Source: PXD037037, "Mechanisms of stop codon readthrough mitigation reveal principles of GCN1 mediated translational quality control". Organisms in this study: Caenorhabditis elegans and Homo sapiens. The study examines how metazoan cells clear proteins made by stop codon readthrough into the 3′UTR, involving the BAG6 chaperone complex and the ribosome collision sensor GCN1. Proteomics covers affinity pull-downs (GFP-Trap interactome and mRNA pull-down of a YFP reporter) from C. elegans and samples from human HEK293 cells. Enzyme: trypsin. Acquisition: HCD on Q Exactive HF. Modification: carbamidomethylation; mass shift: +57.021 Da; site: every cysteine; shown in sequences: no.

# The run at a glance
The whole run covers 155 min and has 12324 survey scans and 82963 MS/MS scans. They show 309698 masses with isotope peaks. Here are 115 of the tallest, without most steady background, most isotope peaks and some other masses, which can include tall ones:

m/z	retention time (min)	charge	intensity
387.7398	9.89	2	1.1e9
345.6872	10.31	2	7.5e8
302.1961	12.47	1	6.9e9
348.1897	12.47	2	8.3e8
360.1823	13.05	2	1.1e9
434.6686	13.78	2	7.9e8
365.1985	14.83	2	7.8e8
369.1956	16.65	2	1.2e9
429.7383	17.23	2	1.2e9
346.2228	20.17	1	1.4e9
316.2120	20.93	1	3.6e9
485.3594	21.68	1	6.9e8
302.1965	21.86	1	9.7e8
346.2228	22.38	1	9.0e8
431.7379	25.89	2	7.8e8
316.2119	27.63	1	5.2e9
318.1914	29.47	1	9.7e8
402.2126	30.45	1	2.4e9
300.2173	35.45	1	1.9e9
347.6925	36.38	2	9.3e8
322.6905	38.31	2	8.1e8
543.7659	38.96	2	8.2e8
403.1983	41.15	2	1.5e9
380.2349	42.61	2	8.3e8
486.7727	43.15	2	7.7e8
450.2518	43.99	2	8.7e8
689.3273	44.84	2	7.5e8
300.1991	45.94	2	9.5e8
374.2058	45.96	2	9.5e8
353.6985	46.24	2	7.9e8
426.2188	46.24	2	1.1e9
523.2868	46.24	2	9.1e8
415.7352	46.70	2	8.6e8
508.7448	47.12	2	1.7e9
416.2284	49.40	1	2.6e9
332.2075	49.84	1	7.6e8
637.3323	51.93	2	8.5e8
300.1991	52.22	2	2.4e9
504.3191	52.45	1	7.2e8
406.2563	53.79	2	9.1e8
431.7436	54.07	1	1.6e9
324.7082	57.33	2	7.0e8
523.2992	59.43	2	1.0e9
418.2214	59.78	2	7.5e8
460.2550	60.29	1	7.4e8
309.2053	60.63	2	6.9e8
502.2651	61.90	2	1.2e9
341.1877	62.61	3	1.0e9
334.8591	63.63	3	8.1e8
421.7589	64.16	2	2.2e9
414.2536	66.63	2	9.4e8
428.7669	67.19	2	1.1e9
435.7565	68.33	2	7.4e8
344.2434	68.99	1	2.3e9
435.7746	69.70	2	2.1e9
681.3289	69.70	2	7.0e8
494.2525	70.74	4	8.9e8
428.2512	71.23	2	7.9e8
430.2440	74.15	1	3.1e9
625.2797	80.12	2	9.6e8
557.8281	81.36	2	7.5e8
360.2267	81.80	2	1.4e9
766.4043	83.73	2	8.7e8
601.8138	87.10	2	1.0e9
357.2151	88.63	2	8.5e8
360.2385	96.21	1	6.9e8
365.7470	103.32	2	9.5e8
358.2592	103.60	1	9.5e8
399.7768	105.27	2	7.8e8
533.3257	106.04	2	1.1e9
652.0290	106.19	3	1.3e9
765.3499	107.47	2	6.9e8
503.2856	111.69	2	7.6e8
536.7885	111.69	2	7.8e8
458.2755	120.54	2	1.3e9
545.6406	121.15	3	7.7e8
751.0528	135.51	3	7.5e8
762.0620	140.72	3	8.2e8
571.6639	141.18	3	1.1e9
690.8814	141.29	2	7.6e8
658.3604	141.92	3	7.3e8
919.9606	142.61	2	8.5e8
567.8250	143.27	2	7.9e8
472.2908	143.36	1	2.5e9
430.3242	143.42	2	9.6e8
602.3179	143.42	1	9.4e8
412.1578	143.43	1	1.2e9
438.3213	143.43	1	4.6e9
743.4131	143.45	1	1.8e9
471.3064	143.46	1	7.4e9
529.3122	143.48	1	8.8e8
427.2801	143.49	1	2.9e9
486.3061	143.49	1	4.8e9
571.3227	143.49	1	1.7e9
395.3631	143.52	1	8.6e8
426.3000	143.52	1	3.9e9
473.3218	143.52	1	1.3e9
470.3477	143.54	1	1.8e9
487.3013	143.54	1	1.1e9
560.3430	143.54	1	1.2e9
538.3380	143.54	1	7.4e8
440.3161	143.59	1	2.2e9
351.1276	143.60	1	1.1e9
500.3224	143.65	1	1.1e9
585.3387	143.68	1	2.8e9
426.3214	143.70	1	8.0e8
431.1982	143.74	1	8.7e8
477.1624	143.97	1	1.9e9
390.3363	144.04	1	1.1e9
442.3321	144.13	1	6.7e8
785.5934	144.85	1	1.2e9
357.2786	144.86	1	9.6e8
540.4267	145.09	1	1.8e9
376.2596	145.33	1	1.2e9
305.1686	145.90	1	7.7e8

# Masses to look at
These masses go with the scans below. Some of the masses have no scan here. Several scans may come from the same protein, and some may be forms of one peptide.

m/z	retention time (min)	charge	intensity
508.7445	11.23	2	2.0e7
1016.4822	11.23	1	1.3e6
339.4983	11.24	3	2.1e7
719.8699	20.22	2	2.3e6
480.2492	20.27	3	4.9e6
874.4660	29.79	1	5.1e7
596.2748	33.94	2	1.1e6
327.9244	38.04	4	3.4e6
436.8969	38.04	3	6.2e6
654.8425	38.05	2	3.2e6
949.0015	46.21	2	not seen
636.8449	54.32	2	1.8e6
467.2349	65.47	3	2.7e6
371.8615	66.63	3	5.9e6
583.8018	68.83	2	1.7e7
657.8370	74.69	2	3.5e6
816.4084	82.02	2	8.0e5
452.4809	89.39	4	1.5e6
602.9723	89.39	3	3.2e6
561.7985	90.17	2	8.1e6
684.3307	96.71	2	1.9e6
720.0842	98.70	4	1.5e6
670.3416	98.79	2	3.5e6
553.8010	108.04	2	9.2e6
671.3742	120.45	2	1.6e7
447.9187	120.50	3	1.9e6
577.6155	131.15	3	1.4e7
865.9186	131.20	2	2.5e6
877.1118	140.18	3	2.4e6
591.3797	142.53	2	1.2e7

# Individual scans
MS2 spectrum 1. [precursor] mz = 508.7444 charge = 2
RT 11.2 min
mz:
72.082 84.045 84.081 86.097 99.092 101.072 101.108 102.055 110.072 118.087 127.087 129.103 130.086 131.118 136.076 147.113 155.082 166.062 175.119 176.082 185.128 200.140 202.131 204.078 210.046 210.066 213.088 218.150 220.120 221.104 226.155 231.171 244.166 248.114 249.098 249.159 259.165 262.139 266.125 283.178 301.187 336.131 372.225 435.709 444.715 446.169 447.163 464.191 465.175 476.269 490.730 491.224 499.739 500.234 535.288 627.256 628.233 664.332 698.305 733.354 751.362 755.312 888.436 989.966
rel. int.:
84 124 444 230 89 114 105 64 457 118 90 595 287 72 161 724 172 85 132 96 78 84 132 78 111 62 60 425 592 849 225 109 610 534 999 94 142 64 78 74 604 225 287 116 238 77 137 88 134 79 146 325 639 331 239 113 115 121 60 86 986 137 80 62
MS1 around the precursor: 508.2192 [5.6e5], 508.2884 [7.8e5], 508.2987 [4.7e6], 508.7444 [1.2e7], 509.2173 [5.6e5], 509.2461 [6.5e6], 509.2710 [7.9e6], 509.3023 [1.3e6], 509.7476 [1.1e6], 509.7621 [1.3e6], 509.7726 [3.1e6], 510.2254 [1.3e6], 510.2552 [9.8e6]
Fragment annotation:
* 147.11 = y1
* 244.17 = y2
* 301.19 = y3
* 372.23 = y4
* 535.29 = y5
* 664.33 = y6
* 751.36 = y7
* 444.72 = y8++
* 266.13 = b2
* 129.10 = y1-H2O
* 130.09 = y1-NH3
* 226.16 = y2-H2O
* 283.18 = y3-H2O
* 733.35 = y7-H2O
* 435.71 = y8-H2O++
* 248.11 = b2-H2O
* 249.10 = b2-NH3
* 336.13 = b3-NH3
* 464.19 = b4-H2O
* 465.18 = b4-NH3
* 627.26 = b5-H2O
* 628.23 = b5-NH3
* 755.31 = b7-H2O
* 101.07 = a1
* 499.74 = precursor-H2O++
* 500.23 = precursor-NH3++
* 127.09 = int. GP-CO
* 155.08 = int. GP
* 84.05 = immonium E-H2O
* 84.08 = immonium K-NH3
* 101.11 = immonium K
* 102.06 = immonium E
* 110.07 = immonium H
* 136.08 = immonium Y
Likeliest peptide: QHSEYAGPK
Match probability: 0.99
Other possibilities: none found

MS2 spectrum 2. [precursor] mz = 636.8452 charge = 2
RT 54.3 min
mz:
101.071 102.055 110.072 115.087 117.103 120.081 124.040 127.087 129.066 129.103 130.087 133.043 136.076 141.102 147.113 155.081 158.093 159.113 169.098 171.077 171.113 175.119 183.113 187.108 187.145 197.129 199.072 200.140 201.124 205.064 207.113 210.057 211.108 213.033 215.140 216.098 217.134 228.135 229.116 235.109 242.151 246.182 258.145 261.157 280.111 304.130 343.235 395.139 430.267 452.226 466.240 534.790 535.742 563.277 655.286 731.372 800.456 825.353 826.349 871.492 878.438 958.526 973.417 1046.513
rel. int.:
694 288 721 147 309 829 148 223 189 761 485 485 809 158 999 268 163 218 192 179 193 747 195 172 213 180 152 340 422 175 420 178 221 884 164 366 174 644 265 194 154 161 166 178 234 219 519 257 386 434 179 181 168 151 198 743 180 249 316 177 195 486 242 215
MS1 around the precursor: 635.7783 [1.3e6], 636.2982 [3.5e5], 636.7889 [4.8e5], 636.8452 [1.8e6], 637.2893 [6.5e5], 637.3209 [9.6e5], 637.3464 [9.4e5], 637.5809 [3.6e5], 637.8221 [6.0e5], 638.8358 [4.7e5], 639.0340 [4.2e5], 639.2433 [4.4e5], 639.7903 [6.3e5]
Fragment annotation:
* 147.11 = y1
* 246.18 = y2
* 343.24 = y3
* 430.27 = y4
* 800.46 = y7
* 871.49 = y8
* 958.53 = y9
* 187.11 = b2
* 129.10 = y1-H2O
* 130.09 = y1-NH3
* 534.79 = y10-H2O++
* 169.10 = b2-H2O
* 159.11 = a2
* 101.07 = immonium Q
* 102.06 = immonium E
Likeliest peptide: VSQSAEQLSPVK
Match probability: 0.99
Other possibilities: none found

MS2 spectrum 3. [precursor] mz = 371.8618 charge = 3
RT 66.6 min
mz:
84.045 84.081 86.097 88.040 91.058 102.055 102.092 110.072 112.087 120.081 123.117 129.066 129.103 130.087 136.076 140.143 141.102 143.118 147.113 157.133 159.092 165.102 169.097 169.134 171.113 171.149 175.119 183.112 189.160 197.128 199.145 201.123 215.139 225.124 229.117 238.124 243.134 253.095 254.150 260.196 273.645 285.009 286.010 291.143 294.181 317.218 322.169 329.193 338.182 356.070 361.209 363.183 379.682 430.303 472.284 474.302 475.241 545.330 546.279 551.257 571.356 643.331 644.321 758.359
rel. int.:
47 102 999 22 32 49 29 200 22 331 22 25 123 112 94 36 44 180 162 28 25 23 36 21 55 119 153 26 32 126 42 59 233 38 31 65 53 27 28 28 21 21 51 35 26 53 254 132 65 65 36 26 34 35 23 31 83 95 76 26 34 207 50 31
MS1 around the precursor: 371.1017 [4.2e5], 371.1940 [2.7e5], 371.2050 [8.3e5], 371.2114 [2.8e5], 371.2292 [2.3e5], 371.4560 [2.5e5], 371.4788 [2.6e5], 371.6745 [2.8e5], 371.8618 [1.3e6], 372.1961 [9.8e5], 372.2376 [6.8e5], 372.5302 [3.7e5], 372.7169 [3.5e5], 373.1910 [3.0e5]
Fragment annotation:
* 175.12 = y1
* 338.18 = y2
* 475.24 = y3
* 238.12 = y3++
* 546.28 = y4
* 273.65 = y4++
* 643.33 = y5
* 322.17 = y5++
* 758.36 = y6
* 379.68 = y6++
* 243.13 = b2
* 225.12 = b2-H2O
* 215.14 = a2
* 141.10 = int. PA-CO
* 169.10 = int. PA
* 201.12 = int. ID-CO
* 229.12 = int. ID
* 84.05 = immonium E-H2O
* 86.10 = immonium L/I
* 88.04 = immonium D
* 102.06 = immonium E
* 110.07 = immonium H
* 112.09 = immonium R-NH3
* 136.08 = immonium Y
Likeliest peptide: IEIDPAHYR
Match probability: 0.99
Other possibilities: none found

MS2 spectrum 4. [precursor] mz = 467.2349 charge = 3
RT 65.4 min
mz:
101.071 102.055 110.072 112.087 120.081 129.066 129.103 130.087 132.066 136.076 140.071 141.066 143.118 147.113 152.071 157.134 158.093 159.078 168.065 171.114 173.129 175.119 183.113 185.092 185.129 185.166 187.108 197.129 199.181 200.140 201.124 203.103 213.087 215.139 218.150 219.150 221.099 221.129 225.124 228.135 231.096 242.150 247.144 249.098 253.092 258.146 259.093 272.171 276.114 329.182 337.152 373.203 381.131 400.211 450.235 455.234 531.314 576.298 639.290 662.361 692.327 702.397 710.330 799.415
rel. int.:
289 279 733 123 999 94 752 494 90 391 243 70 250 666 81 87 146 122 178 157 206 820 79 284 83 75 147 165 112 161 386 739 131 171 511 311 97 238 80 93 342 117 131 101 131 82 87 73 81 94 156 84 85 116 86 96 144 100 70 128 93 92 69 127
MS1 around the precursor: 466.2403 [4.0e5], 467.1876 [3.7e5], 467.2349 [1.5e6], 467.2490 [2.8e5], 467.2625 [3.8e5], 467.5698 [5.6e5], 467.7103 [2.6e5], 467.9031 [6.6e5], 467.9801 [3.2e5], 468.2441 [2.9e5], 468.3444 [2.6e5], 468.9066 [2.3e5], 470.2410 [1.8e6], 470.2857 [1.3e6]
Fragment annotation:
* 147.11 = y1
* 218.15 = y2
* 531.31 = y5
* 662.36 = y6
* 799.42 = y7
* 400.21 = y7++
* 231.10 = b2
* 129.10 = y1-H2O
* 130.09 = y1-NH3
* 200.14 = y2-H2O
* 201.12 = y2-NH3
* 329.18 = y3-H2O
* 455.23 = y8-H2O++
* 576.30 = y10-H2O++
* 213.09 = b2-H2O
* 203.10 = a2
* 101.07 = immonium Q
* 102.06 = immonium E
* 110.07 = immonium H
Likeliest peptide: TEELQHMALEAK
Match probability: 0.99
Other possibilities: none found

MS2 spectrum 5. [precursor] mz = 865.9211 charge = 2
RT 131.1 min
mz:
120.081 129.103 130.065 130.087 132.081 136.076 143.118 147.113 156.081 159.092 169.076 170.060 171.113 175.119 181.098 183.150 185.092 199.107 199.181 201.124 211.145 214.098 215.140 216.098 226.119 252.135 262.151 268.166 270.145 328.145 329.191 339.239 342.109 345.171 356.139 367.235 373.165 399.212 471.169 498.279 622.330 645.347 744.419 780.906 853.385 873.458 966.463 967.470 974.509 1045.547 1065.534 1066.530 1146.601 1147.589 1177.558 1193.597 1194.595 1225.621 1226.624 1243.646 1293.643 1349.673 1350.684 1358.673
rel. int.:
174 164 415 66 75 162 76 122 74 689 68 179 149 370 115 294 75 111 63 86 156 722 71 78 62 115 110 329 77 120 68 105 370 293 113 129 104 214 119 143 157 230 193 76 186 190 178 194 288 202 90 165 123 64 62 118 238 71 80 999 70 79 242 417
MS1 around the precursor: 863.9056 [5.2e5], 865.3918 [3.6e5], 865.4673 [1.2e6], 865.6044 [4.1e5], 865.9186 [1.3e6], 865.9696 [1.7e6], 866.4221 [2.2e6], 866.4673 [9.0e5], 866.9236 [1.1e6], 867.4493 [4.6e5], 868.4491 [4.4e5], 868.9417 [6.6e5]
Fragment annotation:
* 175.12 = y1
* 262.15 = y2
* 399.21 = y3
* 498.28 = y4
* 645.35 = y5
* 744.42 = y6
* 873.46 = y7
* 974.51 = y8
* 1045.55 = y9
* 1146.60 = y10
* 1243.65 = y11
* 622.33 = y11++
* 1358.67 = y12
* 373.17 = b2
* 1225.62 = y11-H2O
* 1226.62 = y11-NH3
* 345.17 = a2
* 181.10 = int. PT-H2O
* 199.11 = int. PT
* 252.14 = int. PTA-H2O
* 270.15 = int. PTA
* 120.08 = immonium F
* 159.09 = immonium W
Likeliest peptide: WWDPTATEVFVHSR
Match probability: 0.99
Other possibilities: none found
Probably mixed in: GLPLGVQVIGNQYTDR (2+), giving b2 171.11, b3 268.17, y7 853.39, y8 966.46, y9 1065.53, y10 1193.60

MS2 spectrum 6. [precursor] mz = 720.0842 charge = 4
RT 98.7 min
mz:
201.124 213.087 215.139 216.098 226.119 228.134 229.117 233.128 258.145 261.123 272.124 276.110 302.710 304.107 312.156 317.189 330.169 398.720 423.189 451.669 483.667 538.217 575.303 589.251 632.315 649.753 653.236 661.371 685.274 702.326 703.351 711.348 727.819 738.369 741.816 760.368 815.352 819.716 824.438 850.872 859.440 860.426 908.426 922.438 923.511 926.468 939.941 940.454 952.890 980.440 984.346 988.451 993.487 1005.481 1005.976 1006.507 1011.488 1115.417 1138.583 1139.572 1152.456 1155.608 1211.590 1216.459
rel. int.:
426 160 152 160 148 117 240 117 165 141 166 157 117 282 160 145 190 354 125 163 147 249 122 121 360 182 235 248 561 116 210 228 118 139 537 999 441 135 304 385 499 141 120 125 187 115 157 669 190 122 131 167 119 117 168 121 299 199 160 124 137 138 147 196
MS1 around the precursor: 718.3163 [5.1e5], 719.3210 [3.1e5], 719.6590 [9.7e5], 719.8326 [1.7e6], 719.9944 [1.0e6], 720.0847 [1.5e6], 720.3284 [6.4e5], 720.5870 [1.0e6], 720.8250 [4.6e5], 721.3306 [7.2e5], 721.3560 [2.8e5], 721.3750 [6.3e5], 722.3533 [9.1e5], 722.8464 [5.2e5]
Fragment annotation:
* 632.32 = y6
* 703.35 = y7
* 760.37 = y8
* 859.44 = y9
* 649.75 = b12++
* 685.27 = b13++
* 741.82 = b14++
* 815.35 = b15++
* 850.87 = b16++
* 952.89 = b18++
* 228.13 = int. VGA
Likeliest peptide: FSHDSDADTAHNAIFAM[Oxidation]GLVGAGTNNAR via the M+1 peak
Match probability: 0.90
Other possibilities: none found

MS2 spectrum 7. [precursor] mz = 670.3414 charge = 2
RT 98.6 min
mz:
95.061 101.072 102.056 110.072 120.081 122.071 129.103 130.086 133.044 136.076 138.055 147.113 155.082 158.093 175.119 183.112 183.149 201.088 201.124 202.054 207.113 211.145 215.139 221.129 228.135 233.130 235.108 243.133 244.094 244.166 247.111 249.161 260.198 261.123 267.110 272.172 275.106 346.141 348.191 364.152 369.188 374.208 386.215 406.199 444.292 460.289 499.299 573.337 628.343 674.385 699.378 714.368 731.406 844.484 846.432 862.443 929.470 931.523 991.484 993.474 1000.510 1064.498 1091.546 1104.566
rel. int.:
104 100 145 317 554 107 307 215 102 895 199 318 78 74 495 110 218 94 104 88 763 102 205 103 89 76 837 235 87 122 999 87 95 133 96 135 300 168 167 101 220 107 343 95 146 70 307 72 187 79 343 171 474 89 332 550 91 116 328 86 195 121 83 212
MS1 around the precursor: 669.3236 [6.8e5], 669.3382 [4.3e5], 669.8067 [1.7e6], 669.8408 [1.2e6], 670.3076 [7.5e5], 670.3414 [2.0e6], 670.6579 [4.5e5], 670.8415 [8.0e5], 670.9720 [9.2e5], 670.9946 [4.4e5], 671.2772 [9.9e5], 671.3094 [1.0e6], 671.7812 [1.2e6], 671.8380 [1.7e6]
Fragment annotation:
* 175.12 = y1
* 460.29 = y4
* 674.39 = y6
* 731.41 = y7
* 844.48 = y8
* 931.52 = y9
* 1091.55 = y10
* 158.09 = y1-NH3
* 221.13 = a2
* 120.08 = immonium F
* 133.04 = immonium C(cam)
Likeliest peptide: FTCSLGVDTAIR
Match probability: 0.95
Other possibilities: none found
Probably mixed in: AYLEYAELPNR (2+), giving b2 235.11, b3 348.19, y3 386.22, y4 499.30, y5 628.34, y6 699.38, y7 862.44, y8 991.48, y9 1104.57

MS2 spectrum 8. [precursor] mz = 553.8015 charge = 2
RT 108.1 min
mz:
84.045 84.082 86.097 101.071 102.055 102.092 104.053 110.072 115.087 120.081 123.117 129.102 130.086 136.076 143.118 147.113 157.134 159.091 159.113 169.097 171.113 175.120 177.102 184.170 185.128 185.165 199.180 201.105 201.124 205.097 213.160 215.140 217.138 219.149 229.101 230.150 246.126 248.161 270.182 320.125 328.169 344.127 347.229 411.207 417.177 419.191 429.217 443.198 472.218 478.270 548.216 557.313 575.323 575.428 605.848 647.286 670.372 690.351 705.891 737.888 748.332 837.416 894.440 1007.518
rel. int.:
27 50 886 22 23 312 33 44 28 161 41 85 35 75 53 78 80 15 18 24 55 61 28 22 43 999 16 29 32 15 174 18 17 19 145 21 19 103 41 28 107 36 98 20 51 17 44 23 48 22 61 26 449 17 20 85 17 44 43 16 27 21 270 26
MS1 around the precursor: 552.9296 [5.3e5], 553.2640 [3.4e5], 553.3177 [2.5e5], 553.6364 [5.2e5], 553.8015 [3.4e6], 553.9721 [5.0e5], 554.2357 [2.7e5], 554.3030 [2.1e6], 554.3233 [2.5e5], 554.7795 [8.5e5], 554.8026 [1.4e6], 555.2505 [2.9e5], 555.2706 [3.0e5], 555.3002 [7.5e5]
Fragment annotation:
* 147.11 = y1
* 248.16 = y2
* 347.23 = y3
* 478.27 = y4
* 575.32 = y5
* 690.35 = y6
* 837.42 = y7
* 894.44 = y8
* 1007.52 = y9
* 213.16 = b2
* 270.18 = b3
* 129.10 = y1-H2O
* 130.09 = y1-NH3
* 230.15 = y2-H2O
* 557.31 = y5-H2O
* 185.17 = a2
* 143.12 = int. IG-CO
* 171.11 = int. IG
* 177.10 = int. GF-CO
* 201.11 = int. PM-CO
* 201.12 = int. VT
* 205.10 = int. GF
* 229.10 = int. PM
* 320.13 = int. GFD
* 328.17 = int. PMV
* 344.13 = int. DPM
* 417.18 = int. GFDP
* 429.22 = int. PMVT
* 443.20 = int. DPMV
* 84.08 = immonium K-NH3
* 86.10 = immonium L/I
* 104.05 = immonium M
* 120.08 = immonium F
Likeliest peptide: VIGFDPMVTK
Match probability: 0.99
Other possibilities: none found

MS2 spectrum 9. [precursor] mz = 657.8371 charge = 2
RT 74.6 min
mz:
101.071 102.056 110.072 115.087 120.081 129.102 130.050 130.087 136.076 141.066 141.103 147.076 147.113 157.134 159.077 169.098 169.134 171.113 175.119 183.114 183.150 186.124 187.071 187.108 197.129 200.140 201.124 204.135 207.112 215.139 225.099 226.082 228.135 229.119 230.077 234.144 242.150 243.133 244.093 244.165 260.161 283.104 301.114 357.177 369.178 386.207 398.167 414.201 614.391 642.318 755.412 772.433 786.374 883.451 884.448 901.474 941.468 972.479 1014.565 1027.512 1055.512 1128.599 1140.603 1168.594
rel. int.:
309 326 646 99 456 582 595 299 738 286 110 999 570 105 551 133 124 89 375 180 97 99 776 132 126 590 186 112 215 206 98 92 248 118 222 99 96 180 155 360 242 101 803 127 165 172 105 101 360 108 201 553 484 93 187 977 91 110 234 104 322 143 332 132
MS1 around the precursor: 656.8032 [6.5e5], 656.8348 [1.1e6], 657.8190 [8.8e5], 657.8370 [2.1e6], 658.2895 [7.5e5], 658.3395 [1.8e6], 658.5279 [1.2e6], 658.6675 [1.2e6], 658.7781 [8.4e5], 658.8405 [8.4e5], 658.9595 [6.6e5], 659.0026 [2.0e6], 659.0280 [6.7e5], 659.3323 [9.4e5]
Fragment annotation:
* 147.08 = y1
* 260.16 = y2
* 772.43 = y6
* 901.47 = y7
* 1014.57 = y8
* 1128.60 = y9
* 187.07 = b2
* 301.11 = b3
* 414.20 = b4
* 941.47 = b8
* 1055.51 = b9
* 1168.59 = b10
* 130.05 = y1-NH3
* 242.15 = y2-H2O
* 243.13 = y2-NH3
* 357.18 = y3-NH3
* 642.32 = y5-NH3
* 755.41 = y6-NH3
* 884.45 = y7-NH3
* 283.10 = b3-H2O
* 159.08 = a2
* 1027.51 = a9
* 1140.60 = a10
* 200.14 = int. NI-CO
* 226.08 = int. EN-H2O
* 228.14 = int. NI
* 244.09 = int. EN
* 101.07 = immonium Q
* 102.06 = immonium E
Likeliest peptide: GENIELRENLQ
Match probability: 0.99
Other possibilities: none found

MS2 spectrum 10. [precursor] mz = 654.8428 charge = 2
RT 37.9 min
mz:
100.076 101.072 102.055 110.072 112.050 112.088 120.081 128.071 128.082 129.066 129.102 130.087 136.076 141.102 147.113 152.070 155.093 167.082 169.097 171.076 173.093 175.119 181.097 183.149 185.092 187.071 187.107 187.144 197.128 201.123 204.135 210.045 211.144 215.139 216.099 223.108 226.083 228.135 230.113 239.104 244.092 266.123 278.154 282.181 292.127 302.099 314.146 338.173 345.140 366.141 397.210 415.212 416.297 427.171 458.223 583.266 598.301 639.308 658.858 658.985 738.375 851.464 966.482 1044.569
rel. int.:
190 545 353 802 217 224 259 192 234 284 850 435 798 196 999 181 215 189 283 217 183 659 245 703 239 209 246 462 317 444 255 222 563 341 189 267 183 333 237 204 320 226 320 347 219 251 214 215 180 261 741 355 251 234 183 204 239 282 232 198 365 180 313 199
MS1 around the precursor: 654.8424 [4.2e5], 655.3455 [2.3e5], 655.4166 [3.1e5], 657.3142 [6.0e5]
Fragment annotation:
* 147.11 = y1
* 278.15 = y2
* 415.21 = y3
* 639.31 = y5
* 738.38 = y6
* 851.46 = y7
* 966.48 = y8
* 598.30 = y10++
* 215.14 = b2
* 458.22 = b4
* 129.10 = y1-H2O
* 130.09 = y1-NH3
* 197.13 = b2-H2O
* 187.14 = a2
* 345.14 = int. TQD
* 101.07 = immonium Q
* 110.07 = immonium H
Likeliest peptide: LTQDIVSHHMK
Match probability: 0.99
Other possibilities: none found

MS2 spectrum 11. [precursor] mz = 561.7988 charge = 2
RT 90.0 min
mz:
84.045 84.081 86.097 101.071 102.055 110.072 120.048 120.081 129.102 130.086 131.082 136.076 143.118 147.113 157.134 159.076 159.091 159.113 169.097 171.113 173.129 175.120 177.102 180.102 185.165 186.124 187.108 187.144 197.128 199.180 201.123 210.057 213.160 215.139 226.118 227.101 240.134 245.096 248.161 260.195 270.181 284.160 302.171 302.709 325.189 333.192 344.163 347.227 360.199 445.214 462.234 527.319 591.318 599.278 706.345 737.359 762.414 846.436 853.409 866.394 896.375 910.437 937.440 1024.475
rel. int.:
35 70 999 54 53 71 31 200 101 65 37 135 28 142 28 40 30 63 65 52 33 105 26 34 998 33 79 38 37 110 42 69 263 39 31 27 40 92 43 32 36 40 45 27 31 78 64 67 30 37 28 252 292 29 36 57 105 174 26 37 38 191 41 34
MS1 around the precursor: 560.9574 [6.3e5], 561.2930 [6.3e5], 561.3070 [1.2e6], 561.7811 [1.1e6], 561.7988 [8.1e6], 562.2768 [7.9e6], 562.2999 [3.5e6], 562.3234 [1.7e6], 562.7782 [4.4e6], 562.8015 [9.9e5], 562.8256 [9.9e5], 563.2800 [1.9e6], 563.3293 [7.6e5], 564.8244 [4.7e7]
Compared with scan 8, this peptide measures about 15.99 Da heavier. The peaks in common include scan 8's b2, b3, y1, y2 and y3. Moved by the same mass: that scan's y5 to 591.32, y6 to 706.35, y7 to 853.41, y8 to 910.44.
Fragment annotation:
* 147.11 = y1
* 248.16 = y2
* 347.23 = y3
* 591.32 = y5
* 706.35 = y6
* 853.41 = y7
* 910.44 = y8
* 213.16 = b2
* 270.18 = b3
* 129.10 = y1-H2O
* 130.09 = y1-NH3
* 527.32 = y5-CH4SO
* 846.44 = y8-CH4SO
* 185.17 = a2
* 143.12 = int. IG-CO
* 171.11 = int. IG
* 173.13 = int. VT-CO
* 201.12 = int. VT
* 245.10 = int. PM[Oxidation]
* 344.16 = int. PM[Oxidation]V
* 445.21 = int. PM[Oxidation]VT
* 84.08 = immonium K-NH3
* 86.10 = immonium L/I
* 120.08 = immonium F
Likeliest peptide: VIGFDPM[Oxidation]VTK
Match probability: 0.99
Other possibilities: none found
Probably mixed in: VSAEGFAEWK (2+), giving b2 187.11, y2 333.19, y3 462.23, y6 737.36, y8 937.44, y9 1024.48

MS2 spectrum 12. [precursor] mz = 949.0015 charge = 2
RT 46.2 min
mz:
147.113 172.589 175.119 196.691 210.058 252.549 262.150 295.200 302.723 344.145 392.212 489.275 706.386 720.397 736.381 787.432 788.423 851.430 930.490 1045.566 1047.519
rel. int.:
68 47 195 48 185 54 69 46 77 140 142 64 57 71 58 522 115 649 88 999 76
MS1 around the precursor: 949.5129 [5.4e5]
Fragment annotation: no assignments
Likeliest peptide: no confident match

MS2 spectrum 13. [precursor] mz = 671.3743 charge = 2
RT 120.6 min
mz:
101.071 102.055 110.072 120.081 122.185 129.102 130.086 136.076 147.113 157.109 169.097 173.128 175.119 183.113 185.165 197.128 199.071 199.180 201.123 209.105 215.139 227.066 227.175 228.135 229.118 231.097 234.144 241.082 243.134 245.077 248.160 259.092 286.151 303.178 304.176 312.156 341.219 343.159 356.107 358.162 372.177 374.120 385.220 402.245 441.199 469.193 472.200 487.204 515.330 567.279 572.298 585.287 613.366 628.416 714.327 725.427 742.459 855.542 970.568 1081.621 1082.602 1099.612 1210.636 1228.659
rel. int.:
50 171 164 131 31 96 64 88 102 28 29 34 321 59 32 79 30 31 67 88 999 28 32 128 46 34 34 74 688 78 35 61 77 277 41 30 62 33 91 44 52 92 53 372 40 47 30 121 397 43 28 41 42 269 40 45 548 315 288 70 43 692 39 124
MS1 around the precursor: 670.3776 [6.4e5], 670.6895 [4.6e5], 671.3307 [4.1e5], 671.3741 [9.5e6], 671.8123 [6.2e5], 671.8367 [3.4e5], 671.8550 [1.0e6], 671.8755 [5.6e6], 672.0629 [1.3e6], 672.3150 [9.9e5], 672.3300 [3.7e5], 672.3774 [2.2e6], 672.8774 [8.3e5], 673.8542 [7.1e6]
Fragment annotation:
* 175.12 = y1
* 303.18 = y2
* 402.25 = y3
* 515.33 = y4
* 628.42 = y5
* 742.46 = y6
* 855.54 = y7
* 970.57 = y8
* 1099.61 = y9
* 1228.66 = y10
* 243.13 = b2
* 372.18 = b3
* 487.20 = b4
* 714.33 = b6
* 157.11 = y1-H2O
* 286.15 = y2-NH3
* 385.22 = y3-NH3
* 725.43 = y6-NH3
* 1210.64 = y10-H2O
* 469.19 = b4-H2O
* 215.14 = a2
* 199.18 = int. LL-CO
* 201.12 = int. DL-CO
* 227.07 = int. ED-H2O
* 227.18 = int. LL
* 228.14 = int. LN
* 229.12 = int. DL
* 231.10 = int. EE-CO
* 241.08 = int. EE-H2O
* 245.08 = int. ED
* 259.09 = int. EE
* 341.22 = int. LNL
* 343.16 = int. DLN
* 356.11 = int. EED-H2O
* 358.16 = int. EDL
* 374.12 = int. EED
* 101.07 = immonium Q
* 102.06 = immonium E
Likeliest peptide: LEEDLNLLVQR
Match probability: 0.99
Other possibilities: none found

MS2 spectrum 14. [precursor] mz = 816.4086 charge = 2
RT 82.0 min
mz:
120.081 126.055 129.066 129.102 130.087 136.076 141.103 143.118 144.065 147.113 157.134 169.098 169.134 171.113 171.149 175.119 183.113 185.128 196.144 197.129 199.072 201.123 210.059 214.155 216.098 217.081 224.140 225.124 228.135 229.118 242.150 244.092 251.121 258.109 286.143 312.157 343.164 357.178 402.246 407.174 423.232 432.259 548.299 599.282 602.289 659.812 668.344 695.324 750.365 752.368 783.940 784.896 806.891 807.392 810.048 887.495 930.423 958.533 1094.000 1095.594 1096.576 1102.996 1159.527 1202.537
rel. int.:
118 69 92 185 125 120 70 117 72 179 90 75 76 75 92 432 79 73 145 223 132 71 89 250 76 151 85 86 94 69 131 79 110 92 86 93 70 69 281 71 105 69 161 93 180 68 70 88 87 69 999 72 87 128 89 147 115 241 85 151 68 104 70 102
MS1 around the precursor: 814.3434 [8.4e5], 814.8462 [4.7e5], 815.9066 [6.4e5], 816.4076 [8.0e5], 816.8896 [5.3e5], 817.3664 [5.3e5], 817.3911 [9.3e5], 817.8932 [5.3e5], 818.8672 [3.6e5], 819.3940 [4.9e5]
Fragment annotation:
* 175.12 = y1
* 432.26 = y4
* 887.50 = y8
* 958.53 = y9
* 1095.59 = y10
* 548.30 = y10++
* 407.17 = b3
* 251.12 = a2
* 807.39 = precursor-NH3++
* 357.18 = int. NEI
* 120.08 = immonium F
Likeliest peptide: MFQEHANEIVSVAR via the M+1 peak
Match probability: 0.90
Other possibilities: none found

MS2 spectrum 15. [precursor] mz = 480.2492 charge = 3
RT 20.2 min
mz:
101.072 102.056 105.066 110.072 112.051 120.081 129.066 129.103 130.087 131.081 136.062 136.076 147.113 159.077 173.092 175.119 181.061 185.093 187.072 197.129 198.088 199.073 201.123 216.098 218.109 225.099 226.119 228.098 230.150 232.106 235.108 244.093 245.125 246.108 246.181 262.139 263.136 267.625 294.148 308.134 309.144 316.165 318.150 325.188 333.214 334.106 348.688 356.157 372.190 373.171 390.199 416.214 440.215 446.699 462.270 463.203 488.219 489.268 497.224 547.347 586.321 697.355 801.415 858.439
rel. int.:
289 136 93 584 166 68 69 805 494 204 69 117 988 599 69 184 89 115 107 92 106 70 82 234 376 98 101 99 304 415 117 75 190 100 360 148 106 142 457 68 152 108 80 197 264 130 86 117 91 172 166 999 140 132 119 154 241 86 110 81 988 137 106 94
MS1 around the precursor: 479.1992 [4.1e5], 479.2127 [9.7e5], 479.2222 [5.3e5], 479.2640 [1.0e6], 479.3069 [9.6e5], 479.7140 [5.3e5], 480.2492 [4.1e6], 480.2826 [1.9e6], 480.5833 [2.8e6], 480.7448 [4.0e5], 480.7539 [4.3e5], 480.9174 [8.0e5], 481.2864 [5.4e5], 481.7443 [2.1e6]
Fragment annotation:
* 147.11 = y1
* 246.18 = y2
* 333.21 = y3
* 547.35 = y5
* 225.10 = b2
* 463.20 = b4
* 232.11 = b4++
* 267.63 = b5++
* 318.15 = b6++
* 446.70 = b8++
* 497.22 = b9++
* 129.10 = y1-H2O
* 130.09 = y1-NH3
* 308.13 = b3-H2O
* 309.14 = b6-H2O++
* 488.22 = b9-H2O++
* 101.07 = immonium Q
* 102.06 = immonium E
* 110.07 = immonium H
Likeliest peptide: HSTHATEQTISVK
Match probability: 0.99
Other possibilities: none found

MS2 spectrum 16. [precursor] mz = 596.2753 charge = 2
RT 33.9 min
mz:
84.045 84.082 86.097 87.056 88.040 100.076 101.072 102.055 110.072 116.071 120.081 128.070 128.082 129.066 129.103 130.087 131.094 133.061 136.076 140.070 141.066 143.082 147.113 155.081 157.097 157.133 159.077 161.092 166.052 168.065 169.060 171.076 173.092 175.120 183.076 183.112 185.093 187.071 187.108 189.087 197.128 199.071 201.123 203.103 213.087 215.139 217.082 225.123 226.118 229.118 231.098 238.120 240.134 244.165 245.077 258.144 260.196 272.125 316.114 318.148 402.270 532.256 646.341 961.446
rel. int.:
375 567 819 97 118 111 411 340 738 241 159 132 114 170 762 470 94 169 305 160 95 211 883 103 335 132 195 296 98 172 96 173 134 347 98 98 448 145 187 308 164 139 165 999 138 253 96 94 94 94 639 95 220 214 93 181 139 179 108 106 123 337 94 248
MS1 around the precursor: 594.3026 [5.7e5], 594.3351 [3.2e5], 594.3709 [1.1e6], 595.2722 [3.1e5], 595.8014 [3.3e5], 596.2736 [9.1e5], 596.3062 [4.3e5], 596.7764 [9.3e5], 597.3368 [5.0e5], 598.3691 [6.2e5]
Fragment annotation:
* 147.11 = y1
* 260.20 = y2
* 402.27 = y4
* 646.34 = y6
* 961.45 = y9
* 231.10 = b2
* 129.10 = y1-H2O
* 130.09 = y1-NH3
* 213.09 = b2-H2O
* 203.10 = a2
* 272.13 = int. EAA
* 316.11 = int. EAD
* 84.05 = immonium E-H2O
* 84.08 = immonium K-NH3
* 86.10 = immonium L/I
* 88.04 = immonium D
* 102.06 = immonium E
Likeliest peptide: TEADEDEAALK
Match probability: 0.99
Other possibilities: none found

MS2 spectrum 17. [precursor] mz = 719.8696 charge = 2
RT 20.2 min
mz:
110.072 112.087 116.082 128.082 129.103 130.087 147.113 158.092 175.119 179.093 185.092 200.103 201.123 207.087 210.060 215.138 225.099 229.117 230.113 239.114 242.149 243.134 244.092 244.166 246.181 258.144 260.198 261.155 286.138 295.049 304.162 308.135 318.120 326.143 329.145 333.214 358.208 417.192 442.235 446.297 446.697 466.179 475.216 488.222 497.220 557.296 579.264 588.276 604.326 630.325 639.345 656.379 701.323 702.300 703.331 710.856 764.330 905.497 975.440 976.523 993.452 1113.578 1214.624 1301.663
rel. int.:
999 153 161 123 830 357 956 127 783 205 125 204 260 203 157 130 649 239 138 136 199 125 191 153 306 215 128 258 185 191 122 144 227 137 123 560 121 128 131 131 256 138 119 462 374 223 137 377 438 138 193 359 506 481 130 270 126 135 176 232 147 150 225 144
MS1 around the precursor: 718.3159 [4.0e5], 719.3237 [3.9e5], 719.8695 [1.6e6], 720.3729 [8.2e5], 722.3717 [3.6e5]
Same neutral mass as scan 15, at another charge and at about the same time. Recurring here: that scan's b2, b8++, b9++, y1, y2 and y3.
Fragment annotation:
* 147.11 = y1
* 246.18 = y2
* 333.21 = y3
* 446.30 = y4
* 905.50 = y8
* 976.52 = y9
* 1113.58 = y10
* 557.30 = y10++
* 1214.62 = y11
* 1301.66 = y12
* 225.10 = b2
* 326.14 = b3
* 764.33 = b7
* 446.70 = b8++
* 993.45 = b9
* 497.22 = b9++
* 129.10 = y1-H2O
* 130.09 = y1-NH3
* 207.09 = b2-H2O
* 308.14 = b3-H2O
* 975.44 = b9-H2O
* 488.22 = b9-H2O++
* 588.28 = b11-H2O++
* 710.86 = precursor-H2O++
* 201.12 = int. IS
* 215.14 = int. TI
* 230.11 = int. QT
* 239.11 = int. TH
* 110.07 = immonium H
Likeliest peptide: HSTHATEQTISVK
Match probability: 0.99
Other possibilities: none found

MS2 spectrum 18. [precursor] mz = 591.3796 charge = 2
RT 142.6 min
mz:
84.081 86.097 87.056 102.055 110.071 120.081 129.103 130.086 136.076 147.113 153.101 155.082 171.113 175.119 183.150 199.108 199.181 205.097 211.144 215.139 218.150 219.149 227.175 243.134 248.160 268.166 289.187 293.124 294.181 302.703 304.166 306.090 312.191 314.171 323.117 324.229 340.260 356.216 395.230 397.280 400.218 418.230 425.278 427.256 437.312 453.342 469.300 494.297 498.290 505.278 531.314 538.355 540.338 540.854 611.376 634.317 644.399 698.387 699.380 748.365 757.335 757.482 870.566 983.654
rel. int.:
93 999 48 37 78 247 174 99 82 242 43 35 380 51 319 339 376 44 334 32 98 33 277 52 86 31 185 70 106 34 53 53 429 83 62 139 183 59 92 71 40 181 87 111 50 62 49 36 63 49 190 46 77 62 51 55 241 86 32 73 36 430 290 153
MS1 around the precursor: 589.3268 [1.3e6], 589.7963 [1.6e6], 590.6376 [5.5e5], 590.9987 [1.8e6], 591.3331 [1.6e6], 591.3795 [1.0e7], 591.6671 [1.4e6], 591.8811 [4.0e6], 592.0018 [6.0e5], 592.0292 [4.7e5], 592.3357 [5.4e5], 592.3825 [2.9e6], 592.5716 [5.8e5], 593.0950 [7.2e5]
Fragment annotation:
* 147.11 = y1
* 218.15 = y2
* 289.19 = y3
* 418.23 = y4
* 531.31 = y5
* 644.40 = y6
* 757.48 = y7
* 870.57 = y8
* 983.65 = y9
* 540.85 = y10++
* 199.11 = b2
* 312.19 = b3
* 425.28 = b4
* 538.36 = b5
* 129.10 = y1-H2O
* 130.09 = y1-NH3
* 400.22 = y4-H2O
* 294.18 = b3-H2O
* 171.11 = a2
* 397.28 = a4
* 183.15 = int. PL-CO
* 199.18 = int. LI-CO
* 211.14 = int. PL
* 215.14 = int. IE-CO
* 227.18 = int. LI
* 243.13 = int. IE
* 314.17 = int. IEA
* 324.23 = int. PLI
* 340.26 = int. LIL
* 356.22 = int. LIE
* 427.26 = int. LIEA
* 437.31 = int. PLIL
* 453.34 = int. LILL
* 469.30 = int. LLIE
* 84.08 = immonium K-NH3
* 86.10 = immonium L/I
* 102.06 = immonium E
Likeliest peptide: TPLILLIEAAK
Match probability: 0.99
Other possibilities: none found

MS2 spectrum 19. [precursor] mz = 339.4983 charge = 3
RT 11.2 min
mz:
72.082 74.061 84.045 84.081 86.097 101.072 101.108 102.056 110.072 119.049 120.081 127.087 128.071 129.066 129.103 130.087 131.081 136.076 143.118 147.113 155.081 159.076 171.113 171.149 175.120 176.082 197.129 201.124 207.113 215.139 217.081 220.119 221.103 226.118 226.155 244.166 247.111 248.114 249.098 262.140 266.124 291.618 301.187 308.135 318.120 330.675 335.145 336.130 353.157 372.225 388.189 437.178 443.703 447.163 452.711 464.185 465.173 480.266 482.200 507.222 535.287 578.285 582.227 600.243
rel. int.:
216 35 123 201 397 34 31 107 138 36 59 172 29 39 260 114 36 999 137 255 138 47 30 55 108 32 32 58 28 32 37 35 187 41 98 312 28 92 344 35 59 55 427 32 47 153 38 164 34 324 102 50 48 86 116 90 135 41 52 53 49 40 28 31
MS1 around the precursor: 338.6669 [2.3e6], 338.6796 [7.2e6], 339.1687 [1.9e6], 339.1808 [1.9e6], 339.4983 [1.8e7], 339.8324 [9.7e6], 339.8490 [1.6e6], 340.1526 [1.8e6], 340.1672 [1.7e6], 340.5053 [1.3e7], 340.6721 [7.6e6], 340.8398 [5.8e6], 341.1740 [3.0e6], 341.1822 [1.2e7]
The same neutral mass as scan 1, in a different charge state and at about the same time. Shared peaks include that scan's b2, y1, y2, y3, y4 and y5.
Fragment annotation:
* 147.11 = y1
* 74.06 = y1++
* 244.17 = y2
* 301.19 = y3
* 372.23 = y4
* 535.29 = y5
* 266.12 = b2
* 353.16 = b3
* 482.20 = b4
* 129.10 = y1-H2O
* 130.09 = y1-NH3
* 226.16 = y2-H2O
* 248.11 = b2-H2O
* 249.10 = b2-NH3
* 335.15 = b3-H2O
* 336.13 = b3-NH3
* 464.19 = b4-H2O
* 465.17 = b4-NH3
* 101.07 = a1
* 127.09 = int. GP-CO
* 129.07 = int. AG
* 155.08 = int. GP
* 217.08 = int. SE
* 226.12 = int. AGP
* 84.05 = immonium E-H2O
* 84.08 = immonium K-NH3
* 101.11 = immonium K
* 102.06 = immonium E
* 110.07 = immonium H
* 136.08 = immonium Y
Likeliest peptide: QHSEYAGPK
Match probability: 0.99
Other possibilities: none found

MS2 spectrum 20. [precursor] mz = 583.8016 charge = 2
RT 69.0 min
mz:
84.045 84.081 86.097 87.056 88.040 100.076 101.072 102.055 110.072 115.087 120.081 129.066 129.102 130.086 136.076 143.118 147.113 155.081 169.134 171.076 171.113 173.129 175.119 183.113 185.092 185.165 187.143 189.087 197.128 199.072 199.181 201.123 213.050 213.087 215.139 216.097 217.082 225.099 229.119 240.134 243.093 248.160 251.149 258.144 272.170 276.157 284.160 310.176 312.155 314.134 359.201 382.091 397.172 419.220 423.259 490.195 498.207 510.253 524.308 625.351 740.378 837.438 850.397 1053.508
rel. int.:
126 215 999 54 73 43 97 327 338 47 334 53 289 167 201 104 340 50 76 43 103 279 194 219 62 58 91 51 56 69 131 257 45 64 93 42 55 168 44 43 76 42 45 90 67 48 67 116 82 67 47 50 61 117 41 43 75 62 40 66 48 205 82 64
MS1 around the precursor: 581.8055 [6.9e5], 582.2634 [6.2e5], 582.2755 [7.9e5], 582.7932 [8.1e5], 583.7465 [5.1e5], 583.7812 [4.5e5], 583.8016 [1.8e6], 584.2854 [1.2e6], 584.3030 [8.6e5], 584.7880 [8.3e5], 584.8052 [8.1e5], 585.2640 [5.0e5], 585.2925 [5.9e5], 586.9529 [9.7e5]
Fragment annotation:
* 147.11 = y1
* 310.18 = y2
* 423.26 = y3
* 524.31 = y4
* 625.35 = y5
* 740.38 = y6
* 837.44 = y7
* 419.22 = y7++
* 1053.51 = y9
* 201.12 = b2
* 129.10 = y1-H2O
* 130.09 = y1-NH3
* 183.11 = b2-H2O
* 312.16 = b3-H2O
* 173.13 = a2
* 185.09 = int. PD-CO
* 187.14 = int. TL-CO
* 189.09 = int. SE-CO
* 197.13 = int. TL-H2O
* 199.07 = int. SE-H2O
* 213.09 = int. PD
* 215.14 = int. TL
* 217.08 = int. SE
* 314.13 = int. SEP
* 84.05 = immonium E-H2O
* 84.08 = immonium K-NH3
* 86.10 = immonium L/I
* 88.04 = immonium D
* 102.06 = immonium E
* 136.08 = immonium Y
Likeliest peptide: LSEPDTTLYK
Match probability: 0.99
Other possibilities: none found

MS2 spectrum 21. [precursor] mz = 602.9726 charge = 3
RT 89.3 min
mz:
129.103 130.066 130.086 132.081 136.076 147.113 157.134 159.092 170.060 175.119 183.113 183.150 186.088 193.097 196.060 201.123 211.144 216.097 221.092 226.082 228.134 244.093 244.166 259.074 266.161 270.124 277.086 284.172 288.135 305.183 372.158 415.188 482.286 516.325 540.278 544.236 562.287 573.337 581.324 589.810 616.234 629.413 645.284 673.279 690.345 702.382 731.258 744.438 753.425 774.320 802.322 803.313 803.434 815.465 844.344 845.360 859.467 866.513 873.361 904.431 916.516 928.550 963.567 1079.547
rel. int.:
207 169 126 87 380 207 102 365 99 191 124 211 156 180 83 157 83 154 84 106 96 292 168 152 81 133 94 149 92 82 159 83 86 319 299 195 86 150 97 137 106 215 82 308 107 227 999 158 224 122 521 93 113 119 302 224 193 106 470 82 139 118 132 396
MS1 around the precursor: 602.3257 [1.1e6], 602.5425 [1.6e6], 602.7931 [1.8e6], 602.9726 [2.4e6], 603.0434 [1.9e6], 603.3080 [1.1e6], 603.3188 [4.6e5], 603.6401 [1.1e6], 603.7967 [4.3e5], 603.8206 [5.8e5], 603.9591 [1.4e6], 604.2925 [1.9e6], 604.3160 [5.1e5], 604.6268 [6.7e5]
Fragment annotation:
* 147.11 = y1
* 284.17 = y2
* 753.43 = y7
* 866.51 = y8
* 963.57 = y9
* 482.29 = y9++
* 616.23 = b5
* 731.26 = b6
* 844.34 = b7
* 129.10 = y1-H2O
* 130.09 = y1-NH3
* 266.16 = y2-H2O
Likeliest peptide: RDDNDDIPLGIAEVHK
Match probability: 0.90
Other possibilities: none found
Probably mixed in: REEEEEALNEVGYDDLGGVRK (4+), giving y5 516.33, b4 544.24, y6 629.41, b5 673.28, y7 744.44, b6 802.32, y8 859.47, b7 873.36, y10 1079.55

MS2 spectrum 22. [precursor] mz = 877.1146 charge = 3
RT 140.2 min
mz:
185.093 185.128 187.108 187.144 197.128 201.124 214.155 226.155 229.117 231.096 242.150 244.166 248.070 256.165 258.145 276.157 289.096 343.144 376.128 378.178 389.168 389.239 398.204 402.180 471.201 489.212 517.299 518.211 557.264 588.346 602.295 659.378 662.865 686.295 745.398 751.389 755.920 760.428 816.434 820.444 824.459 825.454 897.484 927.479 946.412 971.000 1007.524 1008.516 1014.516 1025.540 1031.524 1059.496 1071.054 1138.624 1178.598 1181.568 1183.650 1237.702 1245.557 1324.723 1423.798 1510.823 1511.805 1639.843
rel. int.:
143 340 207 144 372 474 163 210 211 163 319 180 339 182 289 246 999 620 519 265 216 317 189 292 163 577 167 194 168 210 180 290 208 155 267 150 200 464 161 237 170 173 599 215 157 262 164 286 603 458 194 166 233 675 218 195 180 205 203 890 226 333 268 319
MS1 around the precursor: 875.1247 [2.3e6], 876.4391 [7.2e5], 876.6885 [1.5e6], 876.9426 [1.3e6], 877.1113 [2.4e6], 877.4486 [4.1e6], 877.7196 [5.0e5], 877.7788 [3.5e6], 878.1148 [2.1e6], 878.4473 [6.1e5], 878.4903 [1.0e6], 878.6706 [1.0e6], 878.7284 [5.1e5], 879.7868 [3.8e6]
Fragment annotation:
* 276.16 = y2
* 389.24 = y3
* 517.30 = y4
* 588.35 = y5
* 659.38 = y6
* 760.43 = y7
* 897.48 = y8
* 1025.54 = y9
* 1138.62 = y10
* 1237.70 = y11
* 1324.72 = y12
* 662.87 = y12++
* 1423.80 = y13
* 1510.82 = y14
* 755.92 = y14++
* 1639.84 = y15
* 820.44 = y15++
* 927.48 = y17++
* 971.00 = y18++
* 1014.52 = y19++
* 1071.05 = y20++
* 201.12 = b2
* 489.21 = b4
* 602.30 = b5
* 258.15 = y2-H2O
* 1007.52 = y9-H2O
* 1008.52 = y9-NH3
* 343.14 = b3-H2O
* 471.20 = b4-H2O
* 187.11 = int. SV
* 214.16 = int. QL-CO
* 229.12 = int. VE
* 242.15 = int. QL
* 248.07 = int. SC
* 289.10 = int. CQ
* 376.13 = int. SCQ
* 389.17 = int. SSDV
* 402.18 = int. CQL
Likeliest peptide: LSCQLSSDVESVSVIQHTAAQLEK
Match probability: 0.99
Other possibilities: none found

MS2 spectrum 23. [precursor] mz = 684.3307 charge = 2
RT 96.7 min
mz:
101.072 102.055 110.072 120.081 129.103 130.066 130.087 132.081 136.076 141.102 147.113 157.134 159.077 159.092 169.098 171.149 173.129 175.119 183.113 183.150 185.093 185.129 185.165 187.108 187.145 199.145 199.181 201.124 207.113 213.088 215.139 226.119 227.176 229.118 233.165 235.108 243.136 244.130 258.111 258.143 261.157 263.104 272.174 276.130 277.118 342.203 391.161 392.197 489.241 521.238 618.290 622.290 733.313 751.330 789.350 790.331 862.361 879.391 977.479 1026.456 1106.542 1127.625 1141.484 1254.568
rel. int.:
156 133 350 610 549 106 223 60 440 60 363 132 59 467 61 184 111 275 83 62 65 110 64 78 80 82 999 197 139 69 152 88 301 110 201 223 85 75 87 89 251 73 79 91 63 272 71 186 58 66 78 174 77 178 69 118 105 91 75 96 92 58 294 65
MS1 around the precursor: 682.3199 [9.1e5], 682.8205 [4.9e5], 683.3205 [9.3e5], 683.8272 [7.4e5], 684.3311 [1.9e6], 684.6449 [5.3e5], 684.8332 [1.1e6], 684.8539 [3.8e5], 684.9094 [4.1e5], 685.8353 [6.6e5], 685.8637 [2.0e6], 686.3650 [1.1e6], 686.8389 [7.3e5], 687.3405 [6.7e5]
Fragment annotation:
* 147.11 = y1
* 261.16 = y2
* 392.20 = y3
* 521.24 = y4
* 622.29 = y5
* 751.33 = y6
* 879.39 = y7
* 1026.46 = y8
* 1141.48 = y9
* 1254.57 = y10
* 227.18 = b2
* 342.20 = b3
* 129.10 = y1-H2O
* 130.09 = y1-NH3
* 244.13 = y2-NH3
* 733.31 = y6-H2O
* 862.36 = y7-NH3
* 199.18 = a2
* 201.12 = int. LD-CO
* 229.12 = int. LD
* 235.11 = int. DF-CO
* 258.11 = int. QE
* 263.10 = int. DF
* 391.16 = int. DFQ
* 101.07 = immonium Q
* 102.06 = immonium E
* 120.08 = immonium F
Likeliest peptide: LLDFQETEMNK
Match probability: 0.99
Other possibilities: none found

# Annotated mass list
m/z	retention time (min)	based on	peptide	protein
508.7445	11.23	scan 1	QHSEYAGPK	ndua-13
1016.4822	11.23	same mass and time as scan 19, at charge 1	QHSEYAGPK	ndua-13
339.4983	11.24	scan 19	QHSEYAGPK	ndua-13
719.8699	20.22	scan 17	HSTHATEQTISVK	Protein F37C4.5 (H2KZM0)
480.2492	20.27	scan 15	HSTHATEQTISVK	Protein F37C4.5 (H2KZM0)
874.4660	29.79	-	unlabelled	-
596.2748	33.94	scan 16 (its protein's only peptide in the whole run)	TEADEDEAALK	smu-2 (rests on one peptide)
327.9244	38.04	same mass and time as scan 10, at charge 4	LTQDIVSHHMK	rpn-1
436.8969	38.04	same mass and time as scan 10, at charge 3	LTQDIVSHHMK	rpn-1
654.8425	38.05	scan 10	LTQDIVSHHMK	rpn-1
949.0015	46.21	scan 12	unlabelled	-
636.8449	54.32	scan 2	VSQSAEQLSPVK	ANK_REP_REGION domain-containing protein (A0A8S4SL88)
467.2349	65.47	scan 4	TEELQHMALEAK	ANK_REP_REGION domain-containing protein (A0A8S4SL88)
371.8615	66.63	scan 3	IEIDPAHYR	hmp-1
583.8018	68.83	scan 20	LSEPDTTLYK	rpn-1
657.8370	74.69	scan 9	GENIELRENLQ	Protein F37C4.5 (H2KZM0)
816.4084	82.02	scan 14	MFQEHANEIVSVAR via the M+1 peak	hmp-1
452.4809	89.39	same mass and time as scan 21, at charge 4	RDDNDDIPLGIAEVHK	hmp-1
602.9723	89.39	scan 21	RDDNDDIPLGIAEVHK	hmp-1
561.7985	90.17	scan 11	VIGFDPM[Oxidation]VTK	phdh-1
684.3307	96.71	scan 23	LLDFQETEMNK	Protein F37C4.5 (H2KZM0)
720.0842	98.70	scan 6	FSHDSDADTAHNAIFAM[Oxidation]GLVGAGTNNAR via the M+1 peak	rpn-1
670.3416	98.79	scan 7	FTCSLGVDTAIR	Protein F37C4.5 (H2KZM0)
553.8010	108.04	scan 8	VIGFDPMVTK	phdh-1
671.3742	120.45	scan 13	LEEDLNLLVQR	rpn-1
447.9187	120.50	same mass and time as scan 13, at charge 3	LEEDLNLLVQR	rpn-1
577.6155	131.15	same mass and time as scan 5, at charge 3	WWDPTATEVFVHSR	ndua-13
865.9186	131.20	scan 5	WWDPTATEVFVHSR	ndua-13
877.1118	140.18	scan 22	LSCQLSSDVESVSVIQHTAAQLEK	hmp-1
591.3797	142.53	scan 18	TPLILLIEAAK	hmp-1

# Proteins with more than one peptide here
- Scans 1, 5 and 19: 2 peptides of NADH dehydrogenase [ubiquinone] 1 alpha subcomplex subunit 13 (ndua-13, O44955). These scans cover residues 123-136 and 148-156 of its 171 residues.
- Scans 2 and 4: 2 peptides of ANK_REP_REGION domain-containing protein (CELE_T07C4.3, A0A8S4SL88). These scans cover residues 548-559 and 616-627 of its 651 residues.
- Scans 3, 14, 18, 21 and 22: 5 peptides of Alpha-catenin-like protein hmp-1 (hmp-1, P90947). These scans cover residues 283-291, 352-367, 393-403 and 416-453 of its 927 residues.
- Scans 6, 10, 13 and 20: 4 peptides of 26S proteasome non-ATPase regulatory subunit 2 (rpn-1, Q9GZH5). These scans cover residues 40-60, 174-184 and 772-799 of its 981 residues.
- Scans 7, 9, 15, 17 and 23: 4 peptides of Protein F37C4.5 (CELE_ZK1055.6, H2KZM0). These scans cover residues 150-160, 426-437, 456-468 and 554-564 of its 564 residues.